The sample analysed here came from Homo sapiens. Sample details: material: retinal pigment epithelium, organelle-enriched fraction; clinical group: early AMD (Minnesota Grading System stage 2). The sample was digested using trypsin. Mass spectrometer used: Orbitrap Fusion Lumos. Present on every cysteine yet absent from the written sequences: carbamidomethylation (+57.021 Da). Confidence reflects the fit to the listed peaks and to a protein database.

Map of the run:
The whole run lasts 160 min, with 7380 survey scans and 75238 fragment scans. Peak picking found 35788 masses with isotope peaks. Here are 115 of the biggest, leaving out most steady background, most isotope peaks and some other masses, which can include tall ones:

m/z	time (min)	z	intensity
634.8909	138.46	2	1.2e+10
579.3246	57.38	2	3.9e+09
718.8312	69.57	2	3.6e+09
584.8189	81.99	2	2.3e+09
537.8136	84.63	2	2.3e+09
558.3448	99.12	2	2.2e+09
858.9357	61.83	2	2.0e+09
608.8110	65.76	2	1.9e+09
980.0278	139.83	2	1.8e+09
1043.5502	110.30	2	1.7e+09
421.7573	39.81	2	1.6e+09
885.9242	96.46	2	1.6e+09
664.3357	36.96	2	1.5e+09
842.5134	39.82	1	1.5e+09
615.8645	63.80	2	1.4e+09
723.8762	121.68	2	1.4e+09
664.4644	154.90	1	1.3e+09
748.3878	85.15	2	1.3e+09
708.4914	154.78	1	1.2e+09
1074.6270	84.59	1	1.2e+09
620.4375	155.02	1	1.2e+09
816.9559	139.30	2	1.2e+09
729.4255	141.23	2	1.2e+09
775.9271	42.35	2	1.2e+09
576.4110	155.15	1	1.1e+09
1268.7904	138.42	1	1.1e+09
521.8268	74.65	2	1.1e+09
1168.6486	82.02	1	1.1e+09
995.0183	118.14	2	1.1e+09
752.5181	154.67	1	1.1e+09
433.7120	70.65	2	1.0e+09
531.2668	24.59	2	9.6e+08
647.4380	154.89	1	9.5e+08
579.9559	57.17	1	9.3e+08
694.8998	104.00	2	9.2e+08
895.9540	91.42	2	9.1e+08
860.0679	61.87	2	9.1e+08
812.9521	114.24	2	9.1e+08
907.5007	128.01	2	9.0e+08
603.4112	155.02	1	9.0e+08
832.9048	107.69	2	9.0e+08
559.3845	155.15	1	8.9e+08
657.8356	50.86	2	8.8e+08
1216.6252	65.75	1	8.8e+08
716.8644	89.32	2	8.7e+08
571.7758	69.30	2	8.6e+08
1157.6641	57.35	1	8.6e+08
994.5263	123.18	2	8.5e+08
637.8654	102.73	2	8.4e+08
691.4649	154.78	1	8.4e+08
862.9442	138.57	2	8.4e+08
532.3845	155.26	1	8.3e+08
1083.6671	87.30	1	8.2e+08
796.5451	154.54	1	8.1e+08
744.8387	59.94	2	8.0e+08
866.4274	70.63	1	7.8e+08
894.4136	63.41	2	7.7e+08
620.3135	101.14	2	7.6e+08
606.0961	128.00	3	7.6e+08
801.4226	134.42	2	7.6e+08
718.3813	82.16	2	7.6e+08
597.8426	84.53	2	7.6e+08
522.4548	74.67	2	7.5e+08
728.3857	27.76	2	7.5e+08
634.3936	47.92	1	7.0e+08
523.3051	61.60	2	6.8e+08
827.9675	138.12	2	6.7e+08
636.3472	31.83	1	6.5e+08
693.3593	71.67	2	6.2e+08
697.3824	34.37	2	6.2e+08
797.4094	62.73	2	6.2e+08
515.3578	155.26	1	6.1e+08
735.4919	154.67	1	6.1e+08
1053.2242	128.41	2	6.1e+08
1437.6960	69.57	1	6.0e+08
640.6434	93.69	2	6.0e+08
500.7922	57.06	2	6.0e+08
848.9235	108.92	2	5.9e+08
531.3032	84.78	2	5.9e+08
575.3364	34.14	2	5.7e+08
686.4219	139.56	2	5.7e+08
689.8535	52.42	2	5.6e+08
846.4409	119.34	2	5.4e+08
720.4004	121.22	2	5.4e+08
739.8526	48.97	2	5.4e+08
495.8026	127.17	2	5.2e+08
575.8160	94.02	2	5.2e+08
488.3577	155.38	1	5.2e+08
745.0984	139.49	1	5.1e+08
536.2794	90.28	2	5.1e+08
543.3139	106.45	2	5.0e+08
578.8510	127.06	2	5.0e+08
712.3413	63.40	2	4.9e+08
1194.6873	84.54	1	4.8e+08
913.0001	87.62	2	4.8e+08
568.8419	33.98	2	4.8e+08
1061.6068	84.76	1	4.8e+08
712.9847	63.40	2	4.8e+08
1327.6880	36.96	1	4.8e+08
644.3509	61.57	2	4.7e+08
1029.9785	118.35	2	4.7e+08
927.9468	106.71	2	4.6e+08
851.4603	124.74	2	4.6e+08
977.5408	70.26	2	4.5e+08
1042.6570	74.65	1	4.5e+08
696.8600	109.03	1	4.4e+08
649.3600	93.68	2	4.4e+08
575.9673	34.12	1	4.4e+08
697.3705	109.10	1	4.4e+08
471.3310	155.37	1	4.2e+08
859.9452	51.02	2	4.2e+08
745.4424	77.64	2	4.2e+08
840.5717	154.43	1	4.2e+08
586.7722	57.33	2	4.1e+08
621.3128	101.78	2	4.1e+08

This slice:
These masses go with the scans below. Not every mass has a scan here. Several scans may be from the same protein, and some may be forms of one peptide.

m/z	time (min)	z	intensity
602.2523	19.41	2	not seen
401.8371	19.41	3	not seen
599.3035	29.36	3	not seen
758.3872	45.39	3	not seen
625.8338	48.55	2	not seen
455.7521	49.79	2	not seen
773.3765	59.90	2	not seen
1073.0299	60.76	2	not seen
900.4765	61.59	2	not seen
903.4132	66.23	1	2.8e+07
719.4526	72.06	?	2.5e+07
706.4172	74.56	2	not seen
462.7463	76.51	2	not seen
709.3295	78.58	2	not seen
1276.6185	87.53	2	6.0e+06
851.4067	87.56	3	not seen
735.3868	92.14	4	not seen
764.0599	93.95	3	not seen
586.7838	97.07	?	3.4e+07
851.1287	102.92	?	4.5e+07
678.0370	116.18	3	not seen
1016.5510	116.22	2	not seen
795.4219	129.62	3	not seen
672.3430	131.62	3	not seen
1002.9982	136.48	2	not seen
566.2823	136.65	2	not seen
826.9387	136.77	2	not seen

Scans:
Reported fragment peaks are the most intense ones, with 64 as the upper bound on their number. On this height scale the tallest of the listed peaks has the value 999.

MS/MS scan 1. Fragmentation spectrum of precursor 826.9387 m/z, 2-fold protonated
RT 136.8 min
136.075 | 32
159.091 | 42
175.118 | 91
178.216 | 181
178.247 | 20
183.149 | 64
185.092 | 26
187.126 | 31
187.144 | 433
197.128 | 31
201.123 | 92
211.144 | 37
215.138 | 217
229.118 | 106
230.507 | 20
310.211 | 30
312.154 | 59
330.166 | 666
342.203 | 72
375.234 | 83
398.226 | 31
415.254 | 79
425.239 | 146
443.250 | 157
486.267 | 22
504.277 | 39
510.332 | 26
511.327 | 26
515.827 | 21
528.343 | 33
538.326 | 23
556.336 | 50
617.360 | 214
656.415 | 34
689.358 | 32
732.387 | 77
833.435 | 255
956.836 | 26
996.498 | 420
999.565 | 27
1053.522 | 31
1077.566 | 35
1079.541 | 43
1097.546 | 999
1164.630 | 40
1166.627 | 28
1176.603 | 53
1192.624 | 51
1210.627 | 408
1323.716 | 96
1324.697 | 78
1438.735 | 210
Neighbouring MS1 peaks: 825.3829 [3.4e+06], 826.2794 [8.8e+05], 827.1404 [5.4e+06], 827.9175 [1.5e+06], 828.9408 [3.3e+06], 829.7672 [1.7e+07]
Match: TLDLLTYTDLESLR
P(correct): 99%
Lower-ranked matches: -
Peaks accounted for: 136.075 immonium Y, 175.118 y1, 187.144 a2, 197.128 b2-H2O, 201.123 internal SL, 215.138 b2, 229.118 internal LD, 312.154 b3-H2O, 330.166 b3, 342.203 internal LDL, 375.234 y3, 415.254 a4, 425.239 b4-H2O, 443.250 b4, 486.267 y4-H2O, 504.277 y4, 538.326 b5-H2O, 556.336 b5, 617.360 y5, 732.387 y6, 833.435 y7, 996.498 y8, 1079.541 y9-H2O, 1097.546 y9, 1192.624 y10-H2O, 1210.627 y10, 1323.716 y11, 1438.735 y12

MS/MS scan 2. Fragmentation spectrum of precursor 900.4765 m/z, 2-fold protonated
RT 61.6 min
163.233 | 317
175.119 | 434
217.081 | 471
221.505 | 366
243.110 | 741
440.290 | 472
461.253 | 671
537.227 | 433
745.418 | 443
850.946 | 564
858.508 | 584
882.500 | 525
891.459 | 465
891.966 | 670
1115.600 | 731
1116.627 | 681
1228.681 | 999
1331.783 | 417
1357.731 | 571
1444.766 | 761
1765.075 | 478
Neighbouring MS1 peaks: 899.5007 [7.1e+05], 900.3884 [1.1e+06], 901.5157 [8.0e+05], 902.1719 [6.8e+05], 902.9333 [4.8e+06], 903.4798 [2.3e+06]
Match: QNLSELEQLNENLKK
P(correct): 99%
Lower-ranked matches: -
Peaks accounted for: 217.081 internal SE, 243.110 b2, 745.418 y6, 858.508 y7, 891.459 precursor-H2O^2+, 891.966 precursor-NH3^2+, 1115.600 y9, 1228.681 y10, 1357.731 y11, 1444.766 y12

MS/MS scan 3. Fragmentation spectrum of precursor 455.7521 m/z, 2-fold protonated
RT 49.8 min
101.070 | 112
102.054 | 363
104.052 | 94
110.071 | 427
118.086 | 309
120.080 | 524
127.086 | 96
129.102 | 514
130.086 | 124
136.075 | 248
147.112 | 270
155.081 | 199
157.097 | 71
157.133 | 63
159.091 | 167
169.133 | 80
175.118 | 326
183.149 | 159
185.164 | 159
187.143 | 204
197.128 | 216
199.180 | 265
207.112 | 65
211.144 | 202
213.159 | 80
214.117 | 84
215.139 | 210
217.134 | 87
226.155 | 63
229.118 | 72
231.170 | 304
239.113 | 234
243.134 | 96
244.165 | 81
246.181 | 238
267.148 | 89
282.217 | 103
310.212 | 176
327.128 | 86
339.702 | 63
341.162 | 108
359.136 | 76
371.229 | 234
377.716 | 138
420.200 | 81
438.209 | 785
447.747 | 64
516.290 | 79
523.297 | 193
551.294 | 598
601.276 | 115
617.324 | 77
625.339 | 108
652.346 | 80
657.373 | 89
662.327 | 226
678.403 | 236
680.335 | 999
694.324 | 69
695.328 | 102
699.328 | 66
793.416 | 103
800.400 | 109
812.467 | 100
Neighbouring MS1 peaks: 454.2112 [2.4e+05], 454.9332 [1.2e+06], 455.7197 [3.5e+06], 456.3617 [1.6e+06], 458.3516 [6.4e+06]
Match: HTAQIEIV
P(correct): 95%
Lower-ranked matches: -
Peaks accounted for: 101.070 immonium Q, 102.054 immonium E, 110.071 immonium H, 118.086 y1, 213.159 y2-H2O, 231.170 y2, 239.113 b2, 267.148 b5-H2O^2+, 420.200 b4-H2O, 438.209 b4, 523.297 a5, 551.294 b5, 662.327 b6-H2O, 680.335 b6, 793.416 b7

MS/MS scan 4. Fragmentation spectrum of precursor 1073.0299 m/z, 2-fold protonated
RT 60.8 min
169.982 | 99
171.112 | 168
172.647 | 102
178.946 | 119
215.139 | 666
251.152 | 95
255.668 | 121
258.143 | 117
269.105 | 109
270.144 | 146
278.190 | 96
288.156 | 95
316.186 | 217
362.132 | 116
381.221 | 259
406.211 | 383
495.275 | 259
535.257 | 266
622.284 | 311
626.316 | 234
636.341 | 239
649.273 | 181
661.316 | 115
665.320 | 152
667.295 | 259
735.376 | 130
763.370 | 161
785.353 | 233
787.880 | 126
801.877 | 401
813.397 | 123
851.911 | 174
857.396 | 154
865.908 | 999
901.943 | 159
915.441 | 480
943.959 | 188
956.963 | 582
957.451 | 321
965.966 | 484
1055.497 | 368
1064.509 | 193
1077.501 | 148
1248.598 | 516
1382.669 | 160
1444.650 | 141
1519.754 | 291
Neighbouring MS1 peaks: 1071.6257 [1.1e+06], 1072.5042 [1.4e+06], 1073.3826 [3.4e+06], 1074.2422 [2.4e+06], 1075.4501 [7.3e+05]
Match: LMLHMHVDRDPQEQVTPV
P(correct): 90%
Lower-ranked matches: -
Peaks accounted for: 215.139 y2, 251.152 internal LH, 269.105 internal HM, 316.186 y3, 495.275 b4, 626.316 b5, 735.376 a6, 763.370 b6, 801.877 b13^2+, 857.396 b14-NH3^2+, 865.908 b14^2+, 915.441 b15^2+, 956.963 b16-H2O^2+, 957.451 b16-NH3^2+, 965.966 b16^2+, 1064.509 precursor-NH3^2+, 1248.598 b10, 1519.754 y13

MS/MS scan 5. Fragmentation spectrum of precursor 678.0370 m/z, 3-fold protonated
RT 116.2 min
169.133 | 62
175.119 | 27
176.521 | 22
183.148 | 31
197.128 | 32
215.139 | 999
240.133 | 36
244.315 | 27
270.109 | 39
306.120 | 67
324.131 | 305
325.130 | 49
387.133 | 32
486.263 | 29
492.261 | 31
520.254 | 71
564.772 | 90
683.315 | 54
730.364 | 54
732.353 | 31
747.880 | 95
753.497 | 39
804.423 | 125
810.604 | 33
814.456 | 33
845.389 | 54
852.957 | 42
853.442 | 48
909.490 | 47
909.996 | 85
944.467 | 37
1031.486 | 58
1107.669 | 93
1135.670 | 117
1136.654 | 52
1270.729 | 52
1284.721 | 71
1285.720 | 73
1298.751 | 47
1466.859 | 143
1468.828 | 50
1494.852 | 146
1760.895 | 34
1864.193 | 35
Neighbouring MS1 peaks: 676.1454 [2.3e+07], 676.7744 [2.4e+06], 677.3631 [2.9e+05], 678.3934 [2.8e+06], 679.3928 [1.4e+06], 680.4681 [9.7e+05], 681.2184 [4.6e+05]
Match: EGHPVYPQLRPGYIPIPV
P(correct): 90%
Lower-ranked matches: -
Peaks accounted for: 197.128 y2-H2O, 215.139 y2, 306.120 b3-H2O, 324.131 b3, 492.261 a5, 520.254 b5, 683.315 b6, 747.880 b13^2+, 804.423 b14^2+, 852.957 b15^2+, 909.490 b16^2+, 909.996 b16^2+ M+1, 1107.669 y10-NH3

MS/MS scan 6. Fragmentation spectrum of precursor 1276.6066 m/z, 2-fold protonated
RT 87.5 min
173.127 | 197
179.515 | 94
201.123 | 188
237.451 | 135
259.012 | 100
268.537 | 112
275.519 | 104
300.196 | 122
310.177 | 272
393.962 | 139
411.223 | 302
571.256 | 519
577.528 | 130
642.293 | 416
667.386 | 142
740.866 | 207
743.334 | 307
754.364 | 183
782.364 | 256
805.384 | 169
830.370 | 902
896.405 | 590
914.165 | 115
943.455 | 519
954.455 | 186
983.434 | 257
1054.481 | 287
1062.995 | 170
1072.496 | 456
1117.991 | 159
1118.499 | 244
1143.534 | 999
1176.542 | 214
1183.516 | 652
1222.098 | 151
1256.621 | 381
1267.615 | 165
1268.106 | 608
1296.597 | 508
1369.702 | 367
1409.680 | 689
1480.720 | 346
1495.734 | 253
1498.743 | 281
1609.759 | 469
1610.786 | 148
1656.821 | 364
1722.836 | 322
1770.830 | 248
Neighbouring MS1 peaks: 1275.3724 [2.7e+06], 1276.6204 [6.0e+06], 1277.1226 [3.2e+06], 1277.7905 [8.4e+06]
Match: SIVQGCHNSAELIAEISTACTYK
P(correct): 99%
Lower-ranked matches: -
Peaks accounted for: 173.127 a2, 201.123 b2, 300.196 b3, 310.177 y2, 411.223 y3, 571.256 y4, 642.293 y5, 740.866 b14^2+, 743.334 y6, 754.364 a7, 782.364 b7, 805.384 b15^2+, 830.370 y7, 896.405 b8, 943.455 y8, 954.455 y17^2+, 983.434 b9, 1054.481 b10, 1062.995 y19^2+, 1072.496 y9, 1118.499 y20-NH3^2+, 1143.534 y10, 1176.542 y21^2+, 1183.516 b11, 1256.621 y11, 1267.615 precursor-H2O^2+, 1268.106 precursor-NH3^2+, 1296.597 b12, 1369.702 y12, 1409.680 b13, 1480.720 b14, 1498.743 y13, 1609.759 b15, 1656.821 y15, 1722.836 b16

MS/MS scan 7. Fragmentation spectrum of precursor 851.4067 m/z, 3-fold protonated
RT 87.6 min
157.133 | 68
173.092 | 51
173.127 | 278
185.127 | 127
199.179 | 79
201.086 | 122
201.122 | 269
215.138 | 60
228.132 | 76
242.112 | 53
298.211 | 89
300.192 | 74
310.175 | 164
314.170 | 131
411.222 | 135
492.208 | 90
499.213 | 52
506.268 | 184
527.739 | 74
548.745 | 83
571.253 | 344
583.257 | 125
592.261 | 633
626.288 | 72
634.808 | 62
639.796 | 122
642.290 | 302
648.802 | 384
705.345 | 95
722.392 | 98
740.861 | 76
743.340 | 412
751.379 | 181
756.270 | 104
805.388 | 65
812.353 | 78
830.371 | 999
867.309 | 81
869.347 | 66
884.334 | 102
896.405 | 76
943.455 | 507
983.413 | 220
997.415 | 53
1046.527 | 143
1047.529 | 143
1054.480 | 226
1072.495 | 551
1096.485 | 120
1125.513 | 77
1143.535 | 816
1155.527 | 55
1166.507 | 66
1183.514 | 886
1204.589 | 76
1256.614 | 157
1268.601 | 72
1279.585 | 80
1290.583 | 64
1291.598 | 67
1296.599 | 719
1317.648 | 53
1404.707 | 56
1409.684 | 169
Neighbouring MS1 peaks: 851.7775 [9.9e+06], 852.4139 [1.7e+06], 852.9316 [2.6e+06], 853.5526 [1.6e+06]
Same neutral mass as scan 6, in a different charge state and at about the same time. The peaks in common include that scan's y4, y5, y6, y7, y8, y9, y10 and y11.
Match: SIVQGCHNSAELIAEISTACTYK
P(correct): 99%
Lower-ranked matches: -
Peaks accounted for: 157.133 internal IA-CO, 173.092 internal TA, 173.127 a2, 185.127 internal IA, 201.086 internal AE, 201.122 b2, 228.132 internal VQ, 298.211 internal LIA, 300.192 b3, 310.175 y2, 314.170 internal AEL, 411.222 y3, 527.739 b10^2+, 571.253 y4, 583.257 b11-H2O^2+, 592.261 b11^2+, 639.796 b12-H2O^2+, 642.290 y5, 648.802 b12^2+, 705.345 b13^2+, 740.861 b14^2+, 743.340 y6, 805.388 b15^2+, 812.353 y7-H2O, 830.371 y7, 896.405 b8, 943.455 y8, 1054.480 b10, 1072.495 y9, 1125.513 y10-H2O, 1143.535 y10, 1155.527 a11, 1183.514 b11, 1256.614 y11, 1268.601 a12, 1296.599 b12, 1409.684 b13

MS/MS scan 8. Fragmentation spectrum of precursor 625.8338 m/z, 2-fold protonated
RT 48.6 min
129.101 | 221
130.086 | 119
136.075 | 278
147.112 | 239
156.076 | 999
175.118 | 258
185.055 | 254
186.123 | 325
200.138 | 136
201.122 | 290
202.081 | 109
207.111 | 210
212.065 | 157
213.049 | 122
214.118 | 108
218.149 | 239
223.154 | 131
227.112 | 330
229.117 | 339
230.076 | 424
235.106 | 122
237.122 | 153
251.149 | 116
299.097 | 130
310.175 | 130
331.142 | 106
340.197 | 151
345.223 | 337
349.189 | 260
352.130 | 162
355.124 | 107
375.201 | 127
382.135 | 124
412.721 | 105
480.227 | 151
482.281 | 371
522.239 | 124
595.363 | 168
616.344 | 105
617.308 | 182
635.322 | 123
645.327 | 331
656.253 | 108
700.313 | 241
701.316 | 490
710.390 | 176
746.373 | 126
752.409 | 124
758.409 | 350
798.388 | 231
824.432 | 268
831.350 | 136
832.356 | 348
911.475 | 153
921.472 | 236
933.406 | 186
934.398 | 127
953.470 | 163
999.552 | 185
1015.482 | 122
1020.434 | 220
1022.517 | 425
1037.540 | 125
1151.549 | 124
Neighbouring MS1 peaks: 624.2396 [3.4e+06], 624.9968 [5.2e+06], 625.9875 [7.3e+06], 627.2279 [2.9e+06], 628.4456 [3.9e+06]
Match: NVGHNIYILAH
P(correct): 99%
Lower-ranked matches: -
Peaks accounted for: 136.075 immonium Y, 156.076 y1, 186.123 a2, 214.118 b2, 227.112 y2, 340.197 y3, 522.239 b5, 616.344 y5, 617.308 b6-H2O, 635.322 b6, 798.388 b7, 911.475 b8, 1037.540 y9

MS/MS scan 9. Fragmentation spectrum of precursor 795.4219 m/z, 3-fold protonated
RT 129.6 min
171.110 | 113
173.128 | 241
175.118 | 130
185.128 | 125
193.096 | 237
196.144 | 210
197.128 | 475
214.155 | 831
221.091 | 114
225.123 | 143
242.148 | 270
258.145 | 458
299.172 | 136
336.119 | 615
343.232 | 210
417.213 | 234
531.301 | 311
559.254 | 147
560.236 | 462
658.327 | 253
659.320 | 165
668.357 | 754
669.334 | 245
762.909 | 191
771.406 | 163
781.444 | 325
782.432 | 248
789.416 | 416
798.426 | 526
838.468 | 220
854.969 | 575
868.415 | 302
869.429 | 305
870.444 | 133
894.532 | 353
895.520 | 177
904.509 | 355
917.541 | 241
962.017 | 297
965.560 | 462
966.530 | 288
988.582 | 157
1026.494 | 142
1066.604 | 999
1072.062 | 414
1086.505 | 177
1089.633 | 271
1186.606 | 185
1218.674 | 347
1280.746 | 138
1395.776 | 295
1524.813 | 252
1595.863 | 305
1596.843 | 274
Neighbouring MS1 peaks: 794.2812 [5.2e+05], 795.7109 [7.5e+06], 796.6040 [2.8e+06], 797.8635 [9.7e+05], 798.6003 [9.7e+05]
Match: QIGYDVLAEDTITALLHNNRK
P(correct): 99%
Lower-ranked matches: -
Peaks accounted for: 185.128 internal LA, 193.096 internal GY-CO, 214.155 a2, 221.091 internal GY, 225.123 b2-NH3, 242.148 b2, 299.172 b3, 336.119 internal GYD, 531.301 y4, 559.254 b5-H2O, 560.236 b5-NH3, 658.327 b6-H2O, 668.357 y5, 762.909 y13^2+, 771.406 b7-H2O, 781.444 y6, 789.416 b7, 798.426 y14^2+, 854.969 y15^2+, 894.532 y7, 904.509 y16^2+, 962.017 y17^2+, 965.560 y8, 1066.604 y9, 1072.062 y19^2+, 1086.505 b10-H2O, 1280.746 y11, 1395.776 y12, 1524.813 y13, 1595.863 y14

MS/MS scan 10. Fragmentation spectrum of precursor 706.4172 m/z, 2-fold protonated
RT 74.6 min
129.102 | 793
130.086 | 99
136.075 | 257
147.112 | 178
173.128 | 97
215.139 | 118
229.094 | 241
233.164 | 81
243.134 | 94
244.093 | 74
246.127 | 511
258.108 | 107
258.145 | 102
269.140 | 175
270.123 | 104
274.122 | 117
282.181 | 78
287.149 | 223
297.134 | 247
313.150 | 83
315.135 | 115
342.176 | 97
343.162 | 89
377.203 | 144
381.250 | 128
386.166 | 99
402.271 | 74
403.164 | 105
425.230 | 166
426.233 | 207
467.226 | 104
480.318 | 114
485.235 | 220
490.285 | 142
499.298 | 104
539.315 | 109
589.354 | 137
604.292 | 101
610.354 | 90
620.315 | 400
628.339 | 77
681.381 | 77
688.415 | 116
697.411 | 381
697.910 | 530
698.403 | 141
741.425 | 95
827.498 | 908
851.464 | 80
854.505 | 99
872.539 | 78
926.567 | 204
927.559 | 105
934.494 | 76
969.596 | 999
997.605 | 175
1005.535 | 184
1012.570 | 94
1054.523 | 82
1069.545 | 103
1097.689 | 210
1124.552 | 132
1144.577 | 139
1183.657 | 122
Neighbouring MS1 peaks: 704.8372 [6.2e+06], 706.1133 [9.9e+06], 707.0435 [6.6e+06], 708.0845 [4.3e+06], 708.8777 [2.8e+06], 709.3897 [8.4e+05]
Match: QWKPALVVLTEK
P(correct): 99%
Lower-ranked matches: -
Peaks accounted for: 129.102 y1-H2O, 130.086 y1-NH3, 147.112 y1, 258.145 y2-H2O, 282.181 internal PAL, 287.149 a2, 297.134 b2-H2O, 377.203 y3, 381.250 internal PALV, 425.230 b3-H2O, 480.318 internal PALVV, 490.285 y4, 589.354 y5, 688.415 y6, 697.411 precursor-H2O^2+, 697.910 precursor-NH3^2+, 872.539 y8, 969.596 y9, 1097.689 y10
Probable second peptide in the scan: GAVDAAVPTNIIAAK [z=2] - 343.162 b4, 402.271 y4, 485.235 b6, 827.498 y8, 926.567 y9, 997.605 y10, 1183.657 y12

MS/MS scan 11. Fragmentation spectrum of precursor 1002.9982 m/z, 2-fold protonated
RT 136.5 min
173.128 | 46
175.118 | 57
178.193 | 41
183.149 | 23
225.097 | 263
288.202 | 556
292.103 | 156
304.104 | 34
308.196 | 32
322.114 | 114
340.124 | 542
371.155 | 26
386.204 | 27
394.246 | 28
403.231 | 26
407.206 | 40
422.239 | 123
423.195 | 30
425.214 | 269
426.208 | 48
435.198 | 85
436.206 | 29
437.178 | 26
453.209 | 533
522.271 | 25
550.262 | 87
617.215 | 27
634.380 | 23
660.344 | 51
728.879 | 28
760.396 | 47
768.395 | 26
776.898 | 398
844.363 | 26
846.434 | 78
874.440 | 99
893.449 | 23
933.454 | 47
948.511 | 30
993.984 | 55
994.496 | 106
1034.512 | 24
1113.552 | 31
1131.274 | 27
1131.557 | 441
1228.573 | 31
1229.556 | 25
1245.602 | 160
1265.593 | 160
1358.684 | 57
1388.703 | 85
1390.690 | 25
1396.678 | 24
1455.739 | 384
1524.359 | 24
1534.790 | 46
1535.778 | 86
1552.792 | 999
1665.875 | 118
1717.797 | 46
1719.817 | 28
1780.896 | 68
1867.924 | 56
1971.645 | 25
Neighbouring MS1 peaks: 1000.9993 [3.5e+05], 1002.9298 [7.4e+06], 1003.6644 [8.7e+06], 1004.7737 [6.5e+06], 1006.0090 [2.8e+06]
Match: HSDLPPLNPTSWWADLR
P(correct): 99%
Lower-ranked matches: -
Peaks accounted for: 175.118 y1, 225.097 b2, 288.202 y2, 308.196 internal LPP, 322.114 b3-H2O, 340.124 b3, 386.204 y3-NH3, 403.231 y3, 422.239 internal PPLN, 425.214 a4, 435.198 b4-H2O, 453.209 b4, 550.262 b5, 660.344 y5, 760.396 b7, 768.395 y13-NH3^2+, 776.898 y13^2+, 846.434 y6, 874.440 b8, 933.454 y7, 993.984 precursor-H2O^2+, 994.496 precursor-NH3^2+, 1034.512 y8, 1113.552 y9-H2O, 1131.557 y9, 1228.573 y10-NH3, 1245.602 y10, 1358.684 y11, 1455.739 y12, 1534.790 y13-H2O, 1535.778 y13-NH3, 1552.792 y13, 1665.875 y14, 1717.797 b15, 1780.896 y15, 1867.924 y16
Probable second peptide in the scan: DPTGMDPDDIWQLSSSLK [z=2] - 371.155 b4, 634.380 y6, 948.511 y8, 1388.703 y12

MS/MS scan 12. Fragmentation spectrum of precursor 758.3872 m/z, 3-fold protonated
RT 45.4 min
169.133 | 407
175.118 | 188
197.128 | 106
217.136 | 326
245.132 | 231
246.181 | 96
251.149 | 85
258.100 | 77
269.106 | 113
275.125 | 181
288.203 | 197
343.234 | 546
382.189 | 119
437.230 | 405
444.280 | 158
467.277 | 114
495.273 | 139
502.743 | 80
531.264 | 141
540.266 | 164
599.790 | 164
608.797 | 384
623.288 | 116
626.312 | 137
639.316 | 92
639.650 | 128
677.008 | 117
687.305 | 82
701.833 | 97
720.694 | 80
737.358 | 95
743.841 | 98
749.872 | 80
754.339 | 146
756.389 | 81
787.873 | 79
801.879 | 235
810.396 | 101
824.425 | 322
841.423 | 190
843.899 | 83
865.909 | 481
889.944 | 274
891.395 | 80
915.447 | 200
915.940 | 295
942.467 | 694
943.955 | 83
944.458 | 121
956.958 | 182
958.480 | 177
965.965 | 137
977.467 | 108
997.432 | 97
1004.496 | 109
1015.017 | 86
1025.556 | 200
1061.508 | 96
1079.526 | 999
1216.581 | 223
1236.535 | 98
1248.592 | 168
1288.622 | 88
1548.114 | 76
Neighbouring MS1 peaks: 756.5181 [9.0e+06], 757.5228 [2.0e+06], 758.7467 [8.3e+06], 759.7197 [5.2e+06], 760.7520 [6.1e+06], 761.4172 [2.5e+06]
Against scan 4, this peptide measures about 128.09 Da heavier. Shared peaks include scan 4's b4, b5, b10, b13^2+, b14^2+, b15^2+ and b16^2+. Moved by the same mass: scan 4's y2 to 343.234 (y3 here), y3 to 444.280 (y4 here).
Match: LMLHMHVDRDPQEQVTPVK
P(correct): 99%
Lower-ranked matches: -
Peaks accounted for: 217.136 a2, 245.132 b2, 246.181 y2, 343.234 y3, 382.189 b6^2+, 444.280 y4, 467.277 a4, 495.273 b4, 626.312 b5, 639.316 y16^3+, 639.650 y16^3+ M+1, 720.694 y18^3+, 737.358 b12^2+, 801.879 b13^2+, 824.425 y14^2+, 865.909 b14^2+, 889.944 y15^2+, 915.447 b15^2+, 956.958 b16-H2O^2+, 958.480 y16^2+, 965.965 b16^2+, 977.467 b8, 1015.017 y17^2+, 1025.556 y9, 1248.592 b10

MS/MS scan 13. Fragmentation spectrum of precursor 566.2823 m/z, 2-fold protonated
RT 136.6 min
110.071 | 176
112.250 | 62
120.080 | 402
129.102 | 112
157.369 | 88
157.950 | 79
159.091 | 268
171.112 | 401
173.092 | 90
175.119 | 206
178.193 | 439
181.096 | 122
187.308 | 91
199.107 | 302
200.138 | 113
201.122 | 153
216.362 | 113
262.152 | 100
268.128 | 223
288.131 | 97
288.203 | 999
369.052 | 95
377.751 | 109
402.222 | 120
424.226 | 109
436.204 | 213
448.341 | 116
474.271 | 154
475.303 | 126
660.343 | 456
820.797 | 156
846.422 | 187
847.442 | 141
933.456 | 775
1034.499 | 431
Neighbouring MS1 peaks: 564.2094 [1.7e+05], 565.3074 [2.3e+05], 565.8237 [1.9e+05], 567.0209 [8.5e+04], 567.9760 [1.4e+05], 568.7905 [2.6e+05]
Relative to scan 11, this peptide measures about 873.43 Da lighter. The peaks in common include scan 11's y1, y2, y5, y6, y7 and y8.
Match: PTSWWADLR
P(correct): 99%
Lower-ranked matches: -
Peaks accounted for: 159.091 immonium W, 171.112 a2, 175.119 y1, 181.096 b2-H2O, 199.107 b2, 268.128 b3-H2O, 288.203 y2, 474.271 y4, 660.343 y5, 846.422 y6, 933.456 y7, 1034.499 y8

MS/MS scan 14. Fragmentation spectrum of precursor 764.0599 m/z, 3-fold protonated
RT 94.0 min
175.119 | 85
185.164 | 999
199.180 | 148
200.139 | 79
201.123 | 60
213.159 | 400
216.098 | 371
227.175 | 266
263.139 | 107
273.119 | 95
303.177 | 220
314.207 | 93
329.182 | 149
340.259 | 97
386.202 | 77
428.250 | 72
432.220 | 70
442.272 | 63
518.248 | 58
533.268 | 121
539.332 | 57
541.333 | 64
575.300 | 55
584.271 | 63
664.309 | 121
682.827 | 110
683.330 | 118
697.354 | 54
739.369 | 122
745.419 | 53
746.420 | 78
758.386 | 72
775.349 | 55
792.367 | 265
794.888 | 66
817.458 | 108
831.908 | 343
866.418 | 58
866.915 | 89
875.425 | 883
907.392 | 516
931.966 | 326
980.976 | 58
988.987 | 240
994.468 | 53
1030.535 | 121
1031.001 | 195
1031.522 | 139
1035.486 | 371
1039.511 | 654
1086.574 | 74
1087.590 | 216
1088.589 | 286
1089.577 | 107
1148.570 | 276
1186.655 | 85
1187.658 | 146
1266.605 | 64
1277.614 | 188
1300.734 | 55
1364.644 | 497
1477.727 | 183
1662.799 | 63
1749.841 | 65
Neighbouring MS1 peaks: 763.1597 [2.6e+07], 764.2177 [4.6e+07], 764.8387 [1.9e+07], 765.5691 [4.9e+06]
Match: LVTNLSGQLSELKDQMTEQR
P(correct): 99%
Lower-ranked matches: -
Peaks accounted for: 175.119 y1, 185.164 a2, 201.123 internal VT, 213.159 b2, 216.098 internal TN, 273.119 internal SGQ, 303.177 y2, 314.207 b3, 329.182 internal TNL, 386.202 internal LSGQ, 428.250 b4, 432.220 y3, 518.248 y8^2+, 533.268 y4, 541.333 b5, 664.309 y5, 682.827 y11^2+, 683.330 y11^2+ M+1, 739.369 y12^2+, 758.386 precursor-NH3^3+, 792.367 y6, 794.888 y13-NH3^2+, 831.908 y14^2+, 866.418 y15-H2O^2+, 866.915 y15-NH3^2+, 875.425 y15^2+, 907.392 y7, 931.966 y16^2+, 988.987 y17^2+, 1031.001 y18-NH3^2+, 1035.486 y8, 1039.511 y18^2+, 1148.570 y9, 1277.614 y10, 1364.644 y11, 1477.727 y12, 1662.799 y14, 1749.841 y15

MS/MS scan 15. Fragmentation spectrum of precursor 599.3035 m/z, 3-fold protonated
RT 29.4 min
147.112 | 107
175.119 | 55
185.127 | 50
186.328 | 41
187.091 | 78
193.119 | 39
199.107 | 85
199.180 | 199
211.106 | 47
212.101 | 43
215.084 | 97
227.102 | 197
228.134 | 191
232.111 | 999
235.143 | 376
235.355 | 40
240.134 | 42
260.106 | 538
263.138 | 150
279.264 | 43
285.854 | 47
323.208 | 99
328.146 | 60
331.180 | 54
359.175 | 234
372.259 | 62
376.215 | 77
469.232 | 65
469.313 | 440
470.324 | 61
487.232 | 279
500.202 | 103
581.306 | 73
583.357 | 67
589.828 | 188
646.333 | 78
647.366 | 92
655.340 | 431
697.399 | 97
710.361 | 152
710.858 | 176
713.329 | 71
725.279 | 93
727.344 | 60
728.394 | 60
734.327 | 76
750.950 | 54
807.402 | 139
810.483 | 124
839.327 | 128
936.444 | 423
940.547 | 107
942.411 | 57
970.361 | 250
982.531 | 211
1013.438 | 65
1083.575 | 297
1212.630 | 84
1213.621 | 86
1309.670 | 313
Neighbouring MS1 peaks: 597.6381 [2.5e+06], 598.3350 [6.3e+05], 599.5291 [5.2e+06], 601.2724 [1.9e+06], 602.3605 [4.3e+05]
Match: CVVQPETGDLNNPPKK
P(correct): 99%
Lower-ranked matches: -
Peaks accounted for: 147.112 y1, 199.107 internal PE-CO, 212.101 internal NP, 227.102 internal PE, 228.134 internal VQ, 232.111 a2, 260.106 b2, 323.208 internal PPK, 331.180 a3, 359.175 b3, 372.259 y3, 469.313 y4, 487.232 b4, 500.202 internal PETGD, 583.357 y5, 646.333 y12-H2O^2+, 655.340 y12^2+, 697.399 y6, 710.361 y13-H2O^2+, 710.858 y13-NH3^2+, 713.329 b6, 810.483 y7, 982.531 y9, 1083.575 y10, 1212.630 y11, 1309.670 y12

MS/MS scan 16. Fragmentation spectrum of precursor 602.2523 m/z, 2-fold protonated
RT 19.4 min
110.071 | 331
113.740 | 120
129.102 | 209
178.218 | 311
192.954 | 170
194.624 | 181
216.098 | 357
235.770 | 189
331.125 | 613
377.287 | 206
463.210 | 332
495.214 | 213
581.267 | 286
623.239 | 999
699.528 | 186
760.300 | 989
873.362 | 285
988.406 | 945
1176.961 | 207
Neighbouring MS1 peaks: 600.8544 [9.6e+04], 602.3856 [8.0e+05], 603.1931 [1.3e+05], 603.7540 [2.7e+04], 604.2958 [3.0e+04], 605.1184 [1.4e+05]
Match: SQDLHCGACR
P(correct): 99%
Lower-ranked matches: -
Peaks accounted for: 110.071 immonium H, 216.098 b2, 331.125 b3, 463.210 y4, 581.267 b5, 623.239 y5, 760.300 y6, 988.406 y8

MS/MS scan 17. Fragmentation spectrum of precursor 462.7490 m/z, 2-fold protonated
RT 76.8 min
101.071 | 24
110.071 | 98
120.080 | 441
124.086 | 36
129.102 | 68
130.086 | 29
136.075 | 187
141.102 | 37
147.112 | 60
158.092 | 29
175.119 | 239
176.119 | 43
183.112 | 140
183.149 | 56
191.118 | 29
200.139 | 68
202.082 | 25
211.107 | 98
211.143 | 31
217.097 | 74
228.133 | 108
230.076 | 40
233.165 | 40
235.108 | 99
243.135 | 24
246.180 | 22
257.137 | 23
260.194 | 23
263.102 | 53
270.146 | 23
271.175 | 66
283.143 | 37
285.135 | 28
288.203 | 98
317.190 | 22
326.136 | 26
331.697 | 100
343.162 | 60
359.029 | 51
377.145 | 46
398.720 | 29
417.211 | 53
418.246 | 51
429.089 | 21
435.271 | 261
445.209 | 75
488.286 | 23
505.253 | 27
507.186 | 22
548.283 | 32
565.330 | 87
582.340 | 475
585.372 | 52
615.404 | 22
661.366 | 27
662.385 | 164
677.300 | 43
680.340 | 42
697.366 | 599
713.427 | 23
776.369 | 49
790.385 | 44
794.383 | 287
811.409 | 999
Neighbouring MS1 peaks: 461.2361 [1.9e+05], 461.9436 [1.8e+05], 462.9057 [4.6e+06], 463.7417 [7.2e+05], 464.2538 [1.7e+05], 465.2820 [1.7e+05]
Match: INDFFLR
P(correct): 99%
Lower-ranked matches: -
Peaks accounted for: 120.080 immonium F, 158.092 y1-NH3, 175.119 y1, 200.139 a2, 202.082 internal ND-CO, 211.107 b2-NH3, 228.133 b2, 230.076 internal ND, 235.108 internal DF-CO, 263.102 internal DF, 271.175 y2-NH3, 288.203 y2, 326.136 b3-NH3, 343.162 b3, 377.145 internal NDF, 418.246 y3-NH3, 435.271 y3, 582.340 y4, 680.340 y5-NH3, 697.366 y5, 794.383 y6-NH3, 811.409 y6

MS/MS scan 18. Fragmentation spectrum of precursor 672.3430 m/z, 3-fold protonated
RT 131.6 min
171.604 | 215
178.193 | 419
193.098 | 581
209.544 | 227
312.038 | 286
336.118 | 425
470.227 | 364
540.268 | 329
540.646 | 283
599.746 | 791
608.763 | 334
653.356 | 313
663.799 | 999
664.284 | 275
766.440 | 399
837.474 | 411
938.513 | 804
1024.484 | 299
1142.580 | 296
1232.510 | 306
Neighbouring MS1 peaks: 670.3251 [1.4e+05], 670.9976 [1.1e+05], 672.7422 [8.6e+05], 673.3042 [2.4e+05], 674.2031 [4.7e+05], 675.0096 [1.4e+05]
Match: GYDVLAEDTITALLHNNR
P(correct): 90%
Lower-ranked matches: -
Peaks accounted for: 193.098 a2, 336.118 b3, 540.268 y4, 653.356 y5, 766.440 y6, 837.474 y7, 938.513 y8

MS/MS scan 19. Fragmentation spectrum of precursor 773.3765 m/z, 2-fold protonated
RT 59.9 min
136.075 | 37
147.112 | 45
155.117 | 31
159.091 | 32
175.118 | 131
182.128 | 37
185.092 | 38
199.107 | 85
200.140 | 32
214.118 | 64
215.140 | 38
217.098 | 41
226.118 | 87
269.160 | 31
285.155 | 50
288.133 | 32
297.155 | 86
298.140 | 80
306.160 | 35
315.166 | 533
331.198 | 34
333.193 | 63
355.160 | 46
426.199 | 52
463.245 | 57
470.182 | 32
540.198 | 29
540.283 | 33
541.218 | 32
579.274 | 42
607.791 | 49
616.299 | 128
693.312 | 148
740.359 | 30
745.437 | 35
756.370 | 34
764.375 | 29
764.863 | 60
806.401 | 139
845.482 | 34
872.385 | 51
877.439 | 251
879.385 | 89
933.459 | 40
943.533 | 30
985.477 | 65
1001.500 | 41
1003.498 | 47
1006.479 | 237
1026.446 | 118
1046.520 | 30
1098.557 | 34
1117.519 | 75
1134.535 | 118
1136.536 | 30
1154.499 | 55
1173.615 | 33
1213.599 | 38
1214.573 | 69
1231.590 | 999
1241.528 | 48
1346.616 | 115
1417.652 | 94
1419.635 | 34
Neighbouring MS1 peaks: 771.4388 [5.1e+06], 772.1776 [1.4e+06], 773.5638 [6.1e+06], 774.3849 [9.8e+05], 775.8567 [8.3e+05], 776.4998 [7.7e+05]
Match: KADPQEAINCLMR
P(correct): 99%
Lower-ranked matches: -
Peaks accounted for: 175.118 y1, 182.128 b2-H2O, 200.140 b2, 226.118 internal PQ, 297.155 b3-H2O, 298.140 b3-NH3, 306.160 y2, 315.166 b3, 355.160 internal PQE, 426.199 internal PQEA, 540.283 b5, 579.274 y4, 607.791 y10-NH3^2+, 616.299 y10^2+, 693.312 y5, 740.359 b7, 764.375 precursor-H2O^2+, 764.863 precursor-NH3^2+, 806.401 y6, 877.439 y7, 1006.479 y8, 1117.519 y9-NH3, 1134.535 y9, 1214.573 y10-NH3, 1231.590 y10, 1346.616 y11, 1417.652 y12

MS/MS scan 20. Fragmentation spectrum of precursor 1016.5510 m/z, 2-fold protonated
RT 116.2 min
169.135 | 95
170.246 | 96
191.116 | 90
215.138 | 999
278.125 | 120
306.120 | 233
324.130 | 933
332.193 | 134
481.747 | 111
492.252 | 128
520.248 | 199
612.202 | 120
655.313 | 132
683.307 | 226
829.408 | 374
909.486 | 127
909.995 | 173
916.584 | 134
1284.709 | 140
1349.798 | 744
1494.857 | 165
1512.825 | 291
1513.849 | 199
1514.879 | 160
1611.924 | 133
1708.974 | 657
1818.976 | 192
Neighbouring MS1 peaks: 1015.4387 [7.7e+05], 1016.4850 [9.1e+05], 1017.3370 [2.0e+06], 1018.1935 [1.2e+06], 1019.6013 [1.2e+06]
The same neutral mass as scan 5, in a different charge state and at about the same time. The peaks in common include that scan's b3, b5, b6, b16^2+ and y2.
Match: EGHPVYPQLRPGYIPIPV
P(correct): 90%
Lower-ranked matches: -
Peaks accounted for: 215.138 y2, 306.120 b3-H2O, 324.130 b3, 492.252 a5, 520.248 b5, 655.313 a6, 683.307 b6, 909.486 b16^2+, 909.995 b16^2+ M+1, 1349.798 y12, 1611.924 y14, 1708.974 y15

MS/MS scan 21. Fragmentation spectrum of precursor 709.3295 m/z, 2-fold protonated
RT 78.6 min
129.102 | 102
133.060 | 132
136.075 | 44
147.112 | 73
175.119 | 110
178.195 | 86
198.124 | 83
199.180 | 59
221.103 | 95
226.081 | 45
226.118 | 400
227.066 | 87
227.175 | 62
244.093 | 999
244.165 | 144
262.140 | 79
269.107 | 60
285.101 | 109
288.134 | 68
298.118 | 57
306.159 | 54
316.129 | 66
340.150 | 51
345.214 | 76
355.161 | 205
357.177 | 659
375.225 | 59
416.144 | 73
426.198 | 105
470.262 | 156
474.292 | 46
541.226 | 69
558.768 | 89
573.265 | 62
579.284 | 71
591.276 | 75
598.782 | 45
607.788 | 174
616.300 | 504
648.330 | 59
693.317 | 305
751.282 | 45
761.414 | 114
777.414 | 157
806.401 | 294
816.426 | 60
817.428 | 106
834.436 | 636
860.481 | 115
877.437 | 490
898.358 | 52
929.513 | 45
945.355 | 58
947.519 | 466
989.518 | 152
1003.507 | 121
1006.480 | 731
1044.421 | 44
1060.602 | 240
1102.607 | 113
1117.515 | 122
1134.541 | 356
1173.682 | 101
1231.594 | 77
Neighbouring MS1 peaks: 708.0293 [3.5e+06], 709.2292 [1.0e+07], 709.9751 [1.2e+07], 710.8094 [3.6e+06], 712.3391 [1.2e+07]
Compared with scan 19, the neutral mass is about 128.09 Da lighter. Recurring here: scan 19's y2, y5, y6, y7, y8, y9, y10 and y10^2+.
Match: ADPQEAINCLMR
P(correct): 99%
Lower-ranked matches: -
Peaks accounted for: 175.119 y1, 306.159 y2, 355.161 internal PQE, 426.198 internal PQEA, 541.226 b5, 558.768 y9-H2O^2+, 607.788 y10-NH3^2+, 616.300 y10^2+, 693.317 y5, 806.401 y6, 877.437 y7, 1006.480 y8, 1117.515 y9-NH3, 1134.541 y9, 1231.594 y10
Probable second peptide in the scan: DQLLLGPTYATPK [z=2] - 147.112 y1, 244.093 b2, 244.165 y2, 345.214 y3, 357.177 b3, 470.262 b4, 777.414 y7, 834.436 y8, 947.519 y9, 1060.602 y10, 1173.682 y11

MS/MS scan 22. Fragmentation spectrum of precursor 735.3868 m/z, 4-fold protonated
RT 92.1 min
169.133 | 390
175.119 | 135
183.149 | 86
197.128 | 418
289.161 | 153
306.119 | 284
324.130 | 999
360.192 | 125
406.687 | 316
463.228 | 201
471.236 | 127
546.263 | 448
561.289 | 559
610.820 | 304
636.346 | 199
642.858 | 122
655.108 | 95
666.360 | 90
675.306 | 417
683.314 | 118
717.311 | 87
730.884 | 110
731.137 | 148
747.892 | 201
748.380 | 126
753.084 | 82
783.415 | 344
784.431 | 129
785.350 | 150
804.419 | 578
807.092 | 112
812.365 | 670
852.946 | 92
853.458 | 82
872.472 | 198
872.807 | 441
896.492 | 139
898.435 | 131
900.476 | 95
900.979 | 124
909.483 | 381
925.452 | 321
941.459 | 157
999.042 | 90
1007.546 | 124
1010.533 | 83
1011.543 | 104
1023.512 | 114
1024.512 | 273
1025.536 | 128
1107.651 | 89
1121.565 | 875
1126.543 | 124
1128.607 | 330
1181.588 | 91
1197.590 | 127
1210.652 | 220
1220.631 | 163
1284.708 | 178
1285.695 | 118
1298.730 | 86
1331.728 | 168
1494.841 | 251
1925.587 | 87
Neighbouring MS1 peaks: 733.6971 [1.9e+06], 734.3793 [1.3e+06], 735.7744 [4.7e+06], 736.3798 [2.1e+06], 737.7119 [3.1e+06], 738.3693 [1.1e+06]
Compared with scan 5, the neutral mass is about 906.43 Da heavier. The peaks in common include that scan's b3, b6, b14^2+, b15^2+ and b16^2+. Shifted by that mass: scan 5's y2 to 1121.565 (y10 here).
Match: EGHPVYPQLRPGYIPIPVLHEGAENR
P(correct): 98%
Lower-ranked matches: -
Peaks accounted for: 169.133 internal PV-CO, 175.119 y1, 197.128 internal PV, 289.161 y2, 306.119 b3-H2O, 324.130 b3, 360.192 internal PVY, 406.687 y7^2+, 463.228 y8^2+, 471.236 y4-H2O, 546.263 y5, 561.289 y10^2+, 675.306 y6, 683.314 b6, 730.884 precursor-H2O^4+, 731.137 precursor-NH3^4+, 804.419 b14^2+, 807.092 y21^3+, 812.365 y7, 852.946 b15^2+, 872.472 y23^3+, 872.807 y23^3+ M+1, 900.476 b16-H2O^2+, 900.979 b16-NH3^2+, 909.483 b16^2+, 925.452 y8, 999.042 b18-NH3^2+, 1007.546 b18^2+, 1024.512 y9, 1121.565 y10, 1128.607 y20^2+

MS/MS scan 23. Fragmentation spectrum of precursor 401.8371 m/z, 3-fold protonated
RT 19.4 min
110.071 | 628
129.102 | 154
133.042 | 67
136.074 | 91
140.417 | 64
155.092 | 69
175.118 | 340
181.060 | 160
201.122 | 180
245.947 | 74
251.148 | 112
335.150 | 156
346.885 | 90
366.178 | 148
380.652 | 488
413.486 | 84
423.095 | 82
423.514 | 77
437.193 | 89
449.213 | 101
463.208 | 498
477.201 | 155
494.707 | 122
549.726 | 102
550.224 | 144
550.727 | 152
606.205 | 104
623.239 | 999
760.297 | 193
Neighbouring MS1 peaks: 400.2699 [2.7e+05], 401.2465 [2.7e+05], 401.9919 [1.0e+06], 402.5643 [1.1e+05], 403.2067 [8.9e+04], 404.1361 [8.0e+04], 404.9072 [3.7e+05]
The same neutral mass as scan 16, at another charge and at about the same time. The peaks in common include that scan's y4, y5 and y6.
Match: SQDLHCGACR
P(correct): 99%
Lower-ranked matches: -
Peaks accounted for: 110.071 immonium H, 133.042 immonium C(cam), 175.118 y1, 251.148 internal LH, 335.150 y2, 366.178 internal DLH, 380.652 y6^2+, 437.193 y7^2+, 463.208 y4, 494.707 y8^2+, 549.726 y9-H2O^2+, 550.224 y9-NH3^2+, 550.727 y9-NH3^2+ M+1, 623.239 y5, 760.297 y6

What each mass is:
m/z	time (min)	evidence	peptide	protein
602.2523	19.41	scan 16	SQDLHCGACR	CNPY2
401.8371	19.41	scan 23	SQDLHCGACR	CNPY2
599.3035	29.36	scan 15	CVVQPETGDLNNPPKK	ITPR1
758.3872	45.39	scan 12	LMLHMHVDRDPQEQVTPVK	ITPR1
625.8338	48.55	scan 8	NVGHNIYILAH	ITPR1
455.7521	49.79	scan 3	HTAQIEIV	ITPR1 (or a close relative)
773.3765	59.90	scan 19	KADPQEAINCLMR	NAPA
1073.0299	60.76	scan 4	LMLHMHVDRDPQEQVTPV	ITPR1
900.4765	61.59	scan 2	QNLSELEQLNENLKK	TRIP11
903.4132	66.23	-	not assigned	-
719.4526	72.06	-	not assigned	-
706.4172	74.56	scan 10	QWKPALVVLTEK	SNTB1
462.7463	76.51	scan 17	INDFFLR	ITPR1
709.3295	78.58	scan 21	ADPQEAINCLMR	NAPA
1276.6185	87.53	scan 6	SIVQGCHNSAELIAEISTACTYK	SNTB1
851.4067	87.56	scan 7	SIVQGCHNSAELIAEISTACTYK	SNTB1
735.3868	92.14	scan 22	EGHPVYPQLRPGYIPIPVLHEGAENR	BAG3
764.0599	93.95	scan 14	LVTNLSGQLSELKDQMTEQR	ITPR1
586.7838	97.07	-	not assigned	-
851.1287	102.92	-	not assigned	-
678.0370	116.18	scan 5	EGHPVYPQLRPGYIPIPV	BAG3
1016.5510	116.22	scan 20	EGHPVYPQLRPGYIPIPV	BAG3
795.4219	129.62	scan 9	QIGYDVLAEDTITALLHNNRK	ITPR1
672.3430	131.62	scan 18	GYDVLAEDTITALLHNNR	ITPR1
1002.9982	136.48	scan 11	HSDLPPLNPTSWWADLR	SPNS1
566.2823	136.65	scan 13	PTSWWADLR	SPNS1
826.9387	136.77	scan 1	TLDLLTYTDLESLR	CCDC61

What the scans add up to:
- Scans 3, 4, 8, 9, 12, 14, 15, 17 and 18: 9 peptides of Inositol 1,4,5-trisphosphate-gated calcium channel ITPR1 (ITPR1, Q14643). These scans cover residues 37-52, 584-604, 785-803, 2159-2169, 2200-2207, 2248-2254 and 2716-2735 of its 2758 residues. 1 of the peptides could also come from a close relative.
- Scans 5, 20 and 22: 2 peptides of BAG family molecular chaperone regulator 3 (BAG3, O95817). These scans cover residues 81-106 of its 575 residues.
- Scans 6, 7 and 10: 2 peptides of Beta-1-syntrophin (SNTB1, Q13884). These scans cover residues 340-351 and 427-449 of its 538 residues.
- Scans 11 and 13: 2 peptides of Protein spinster homolog 1 (SPNS1, Q9H2V7). These scans cover residues 249-265 of its 528 residues.
- Scans 19 and 21: 2 peptides of Alpha-soluble NSF attachment protein (NAPA, P54920). These scans cover residues 94-106 of its 295 residues.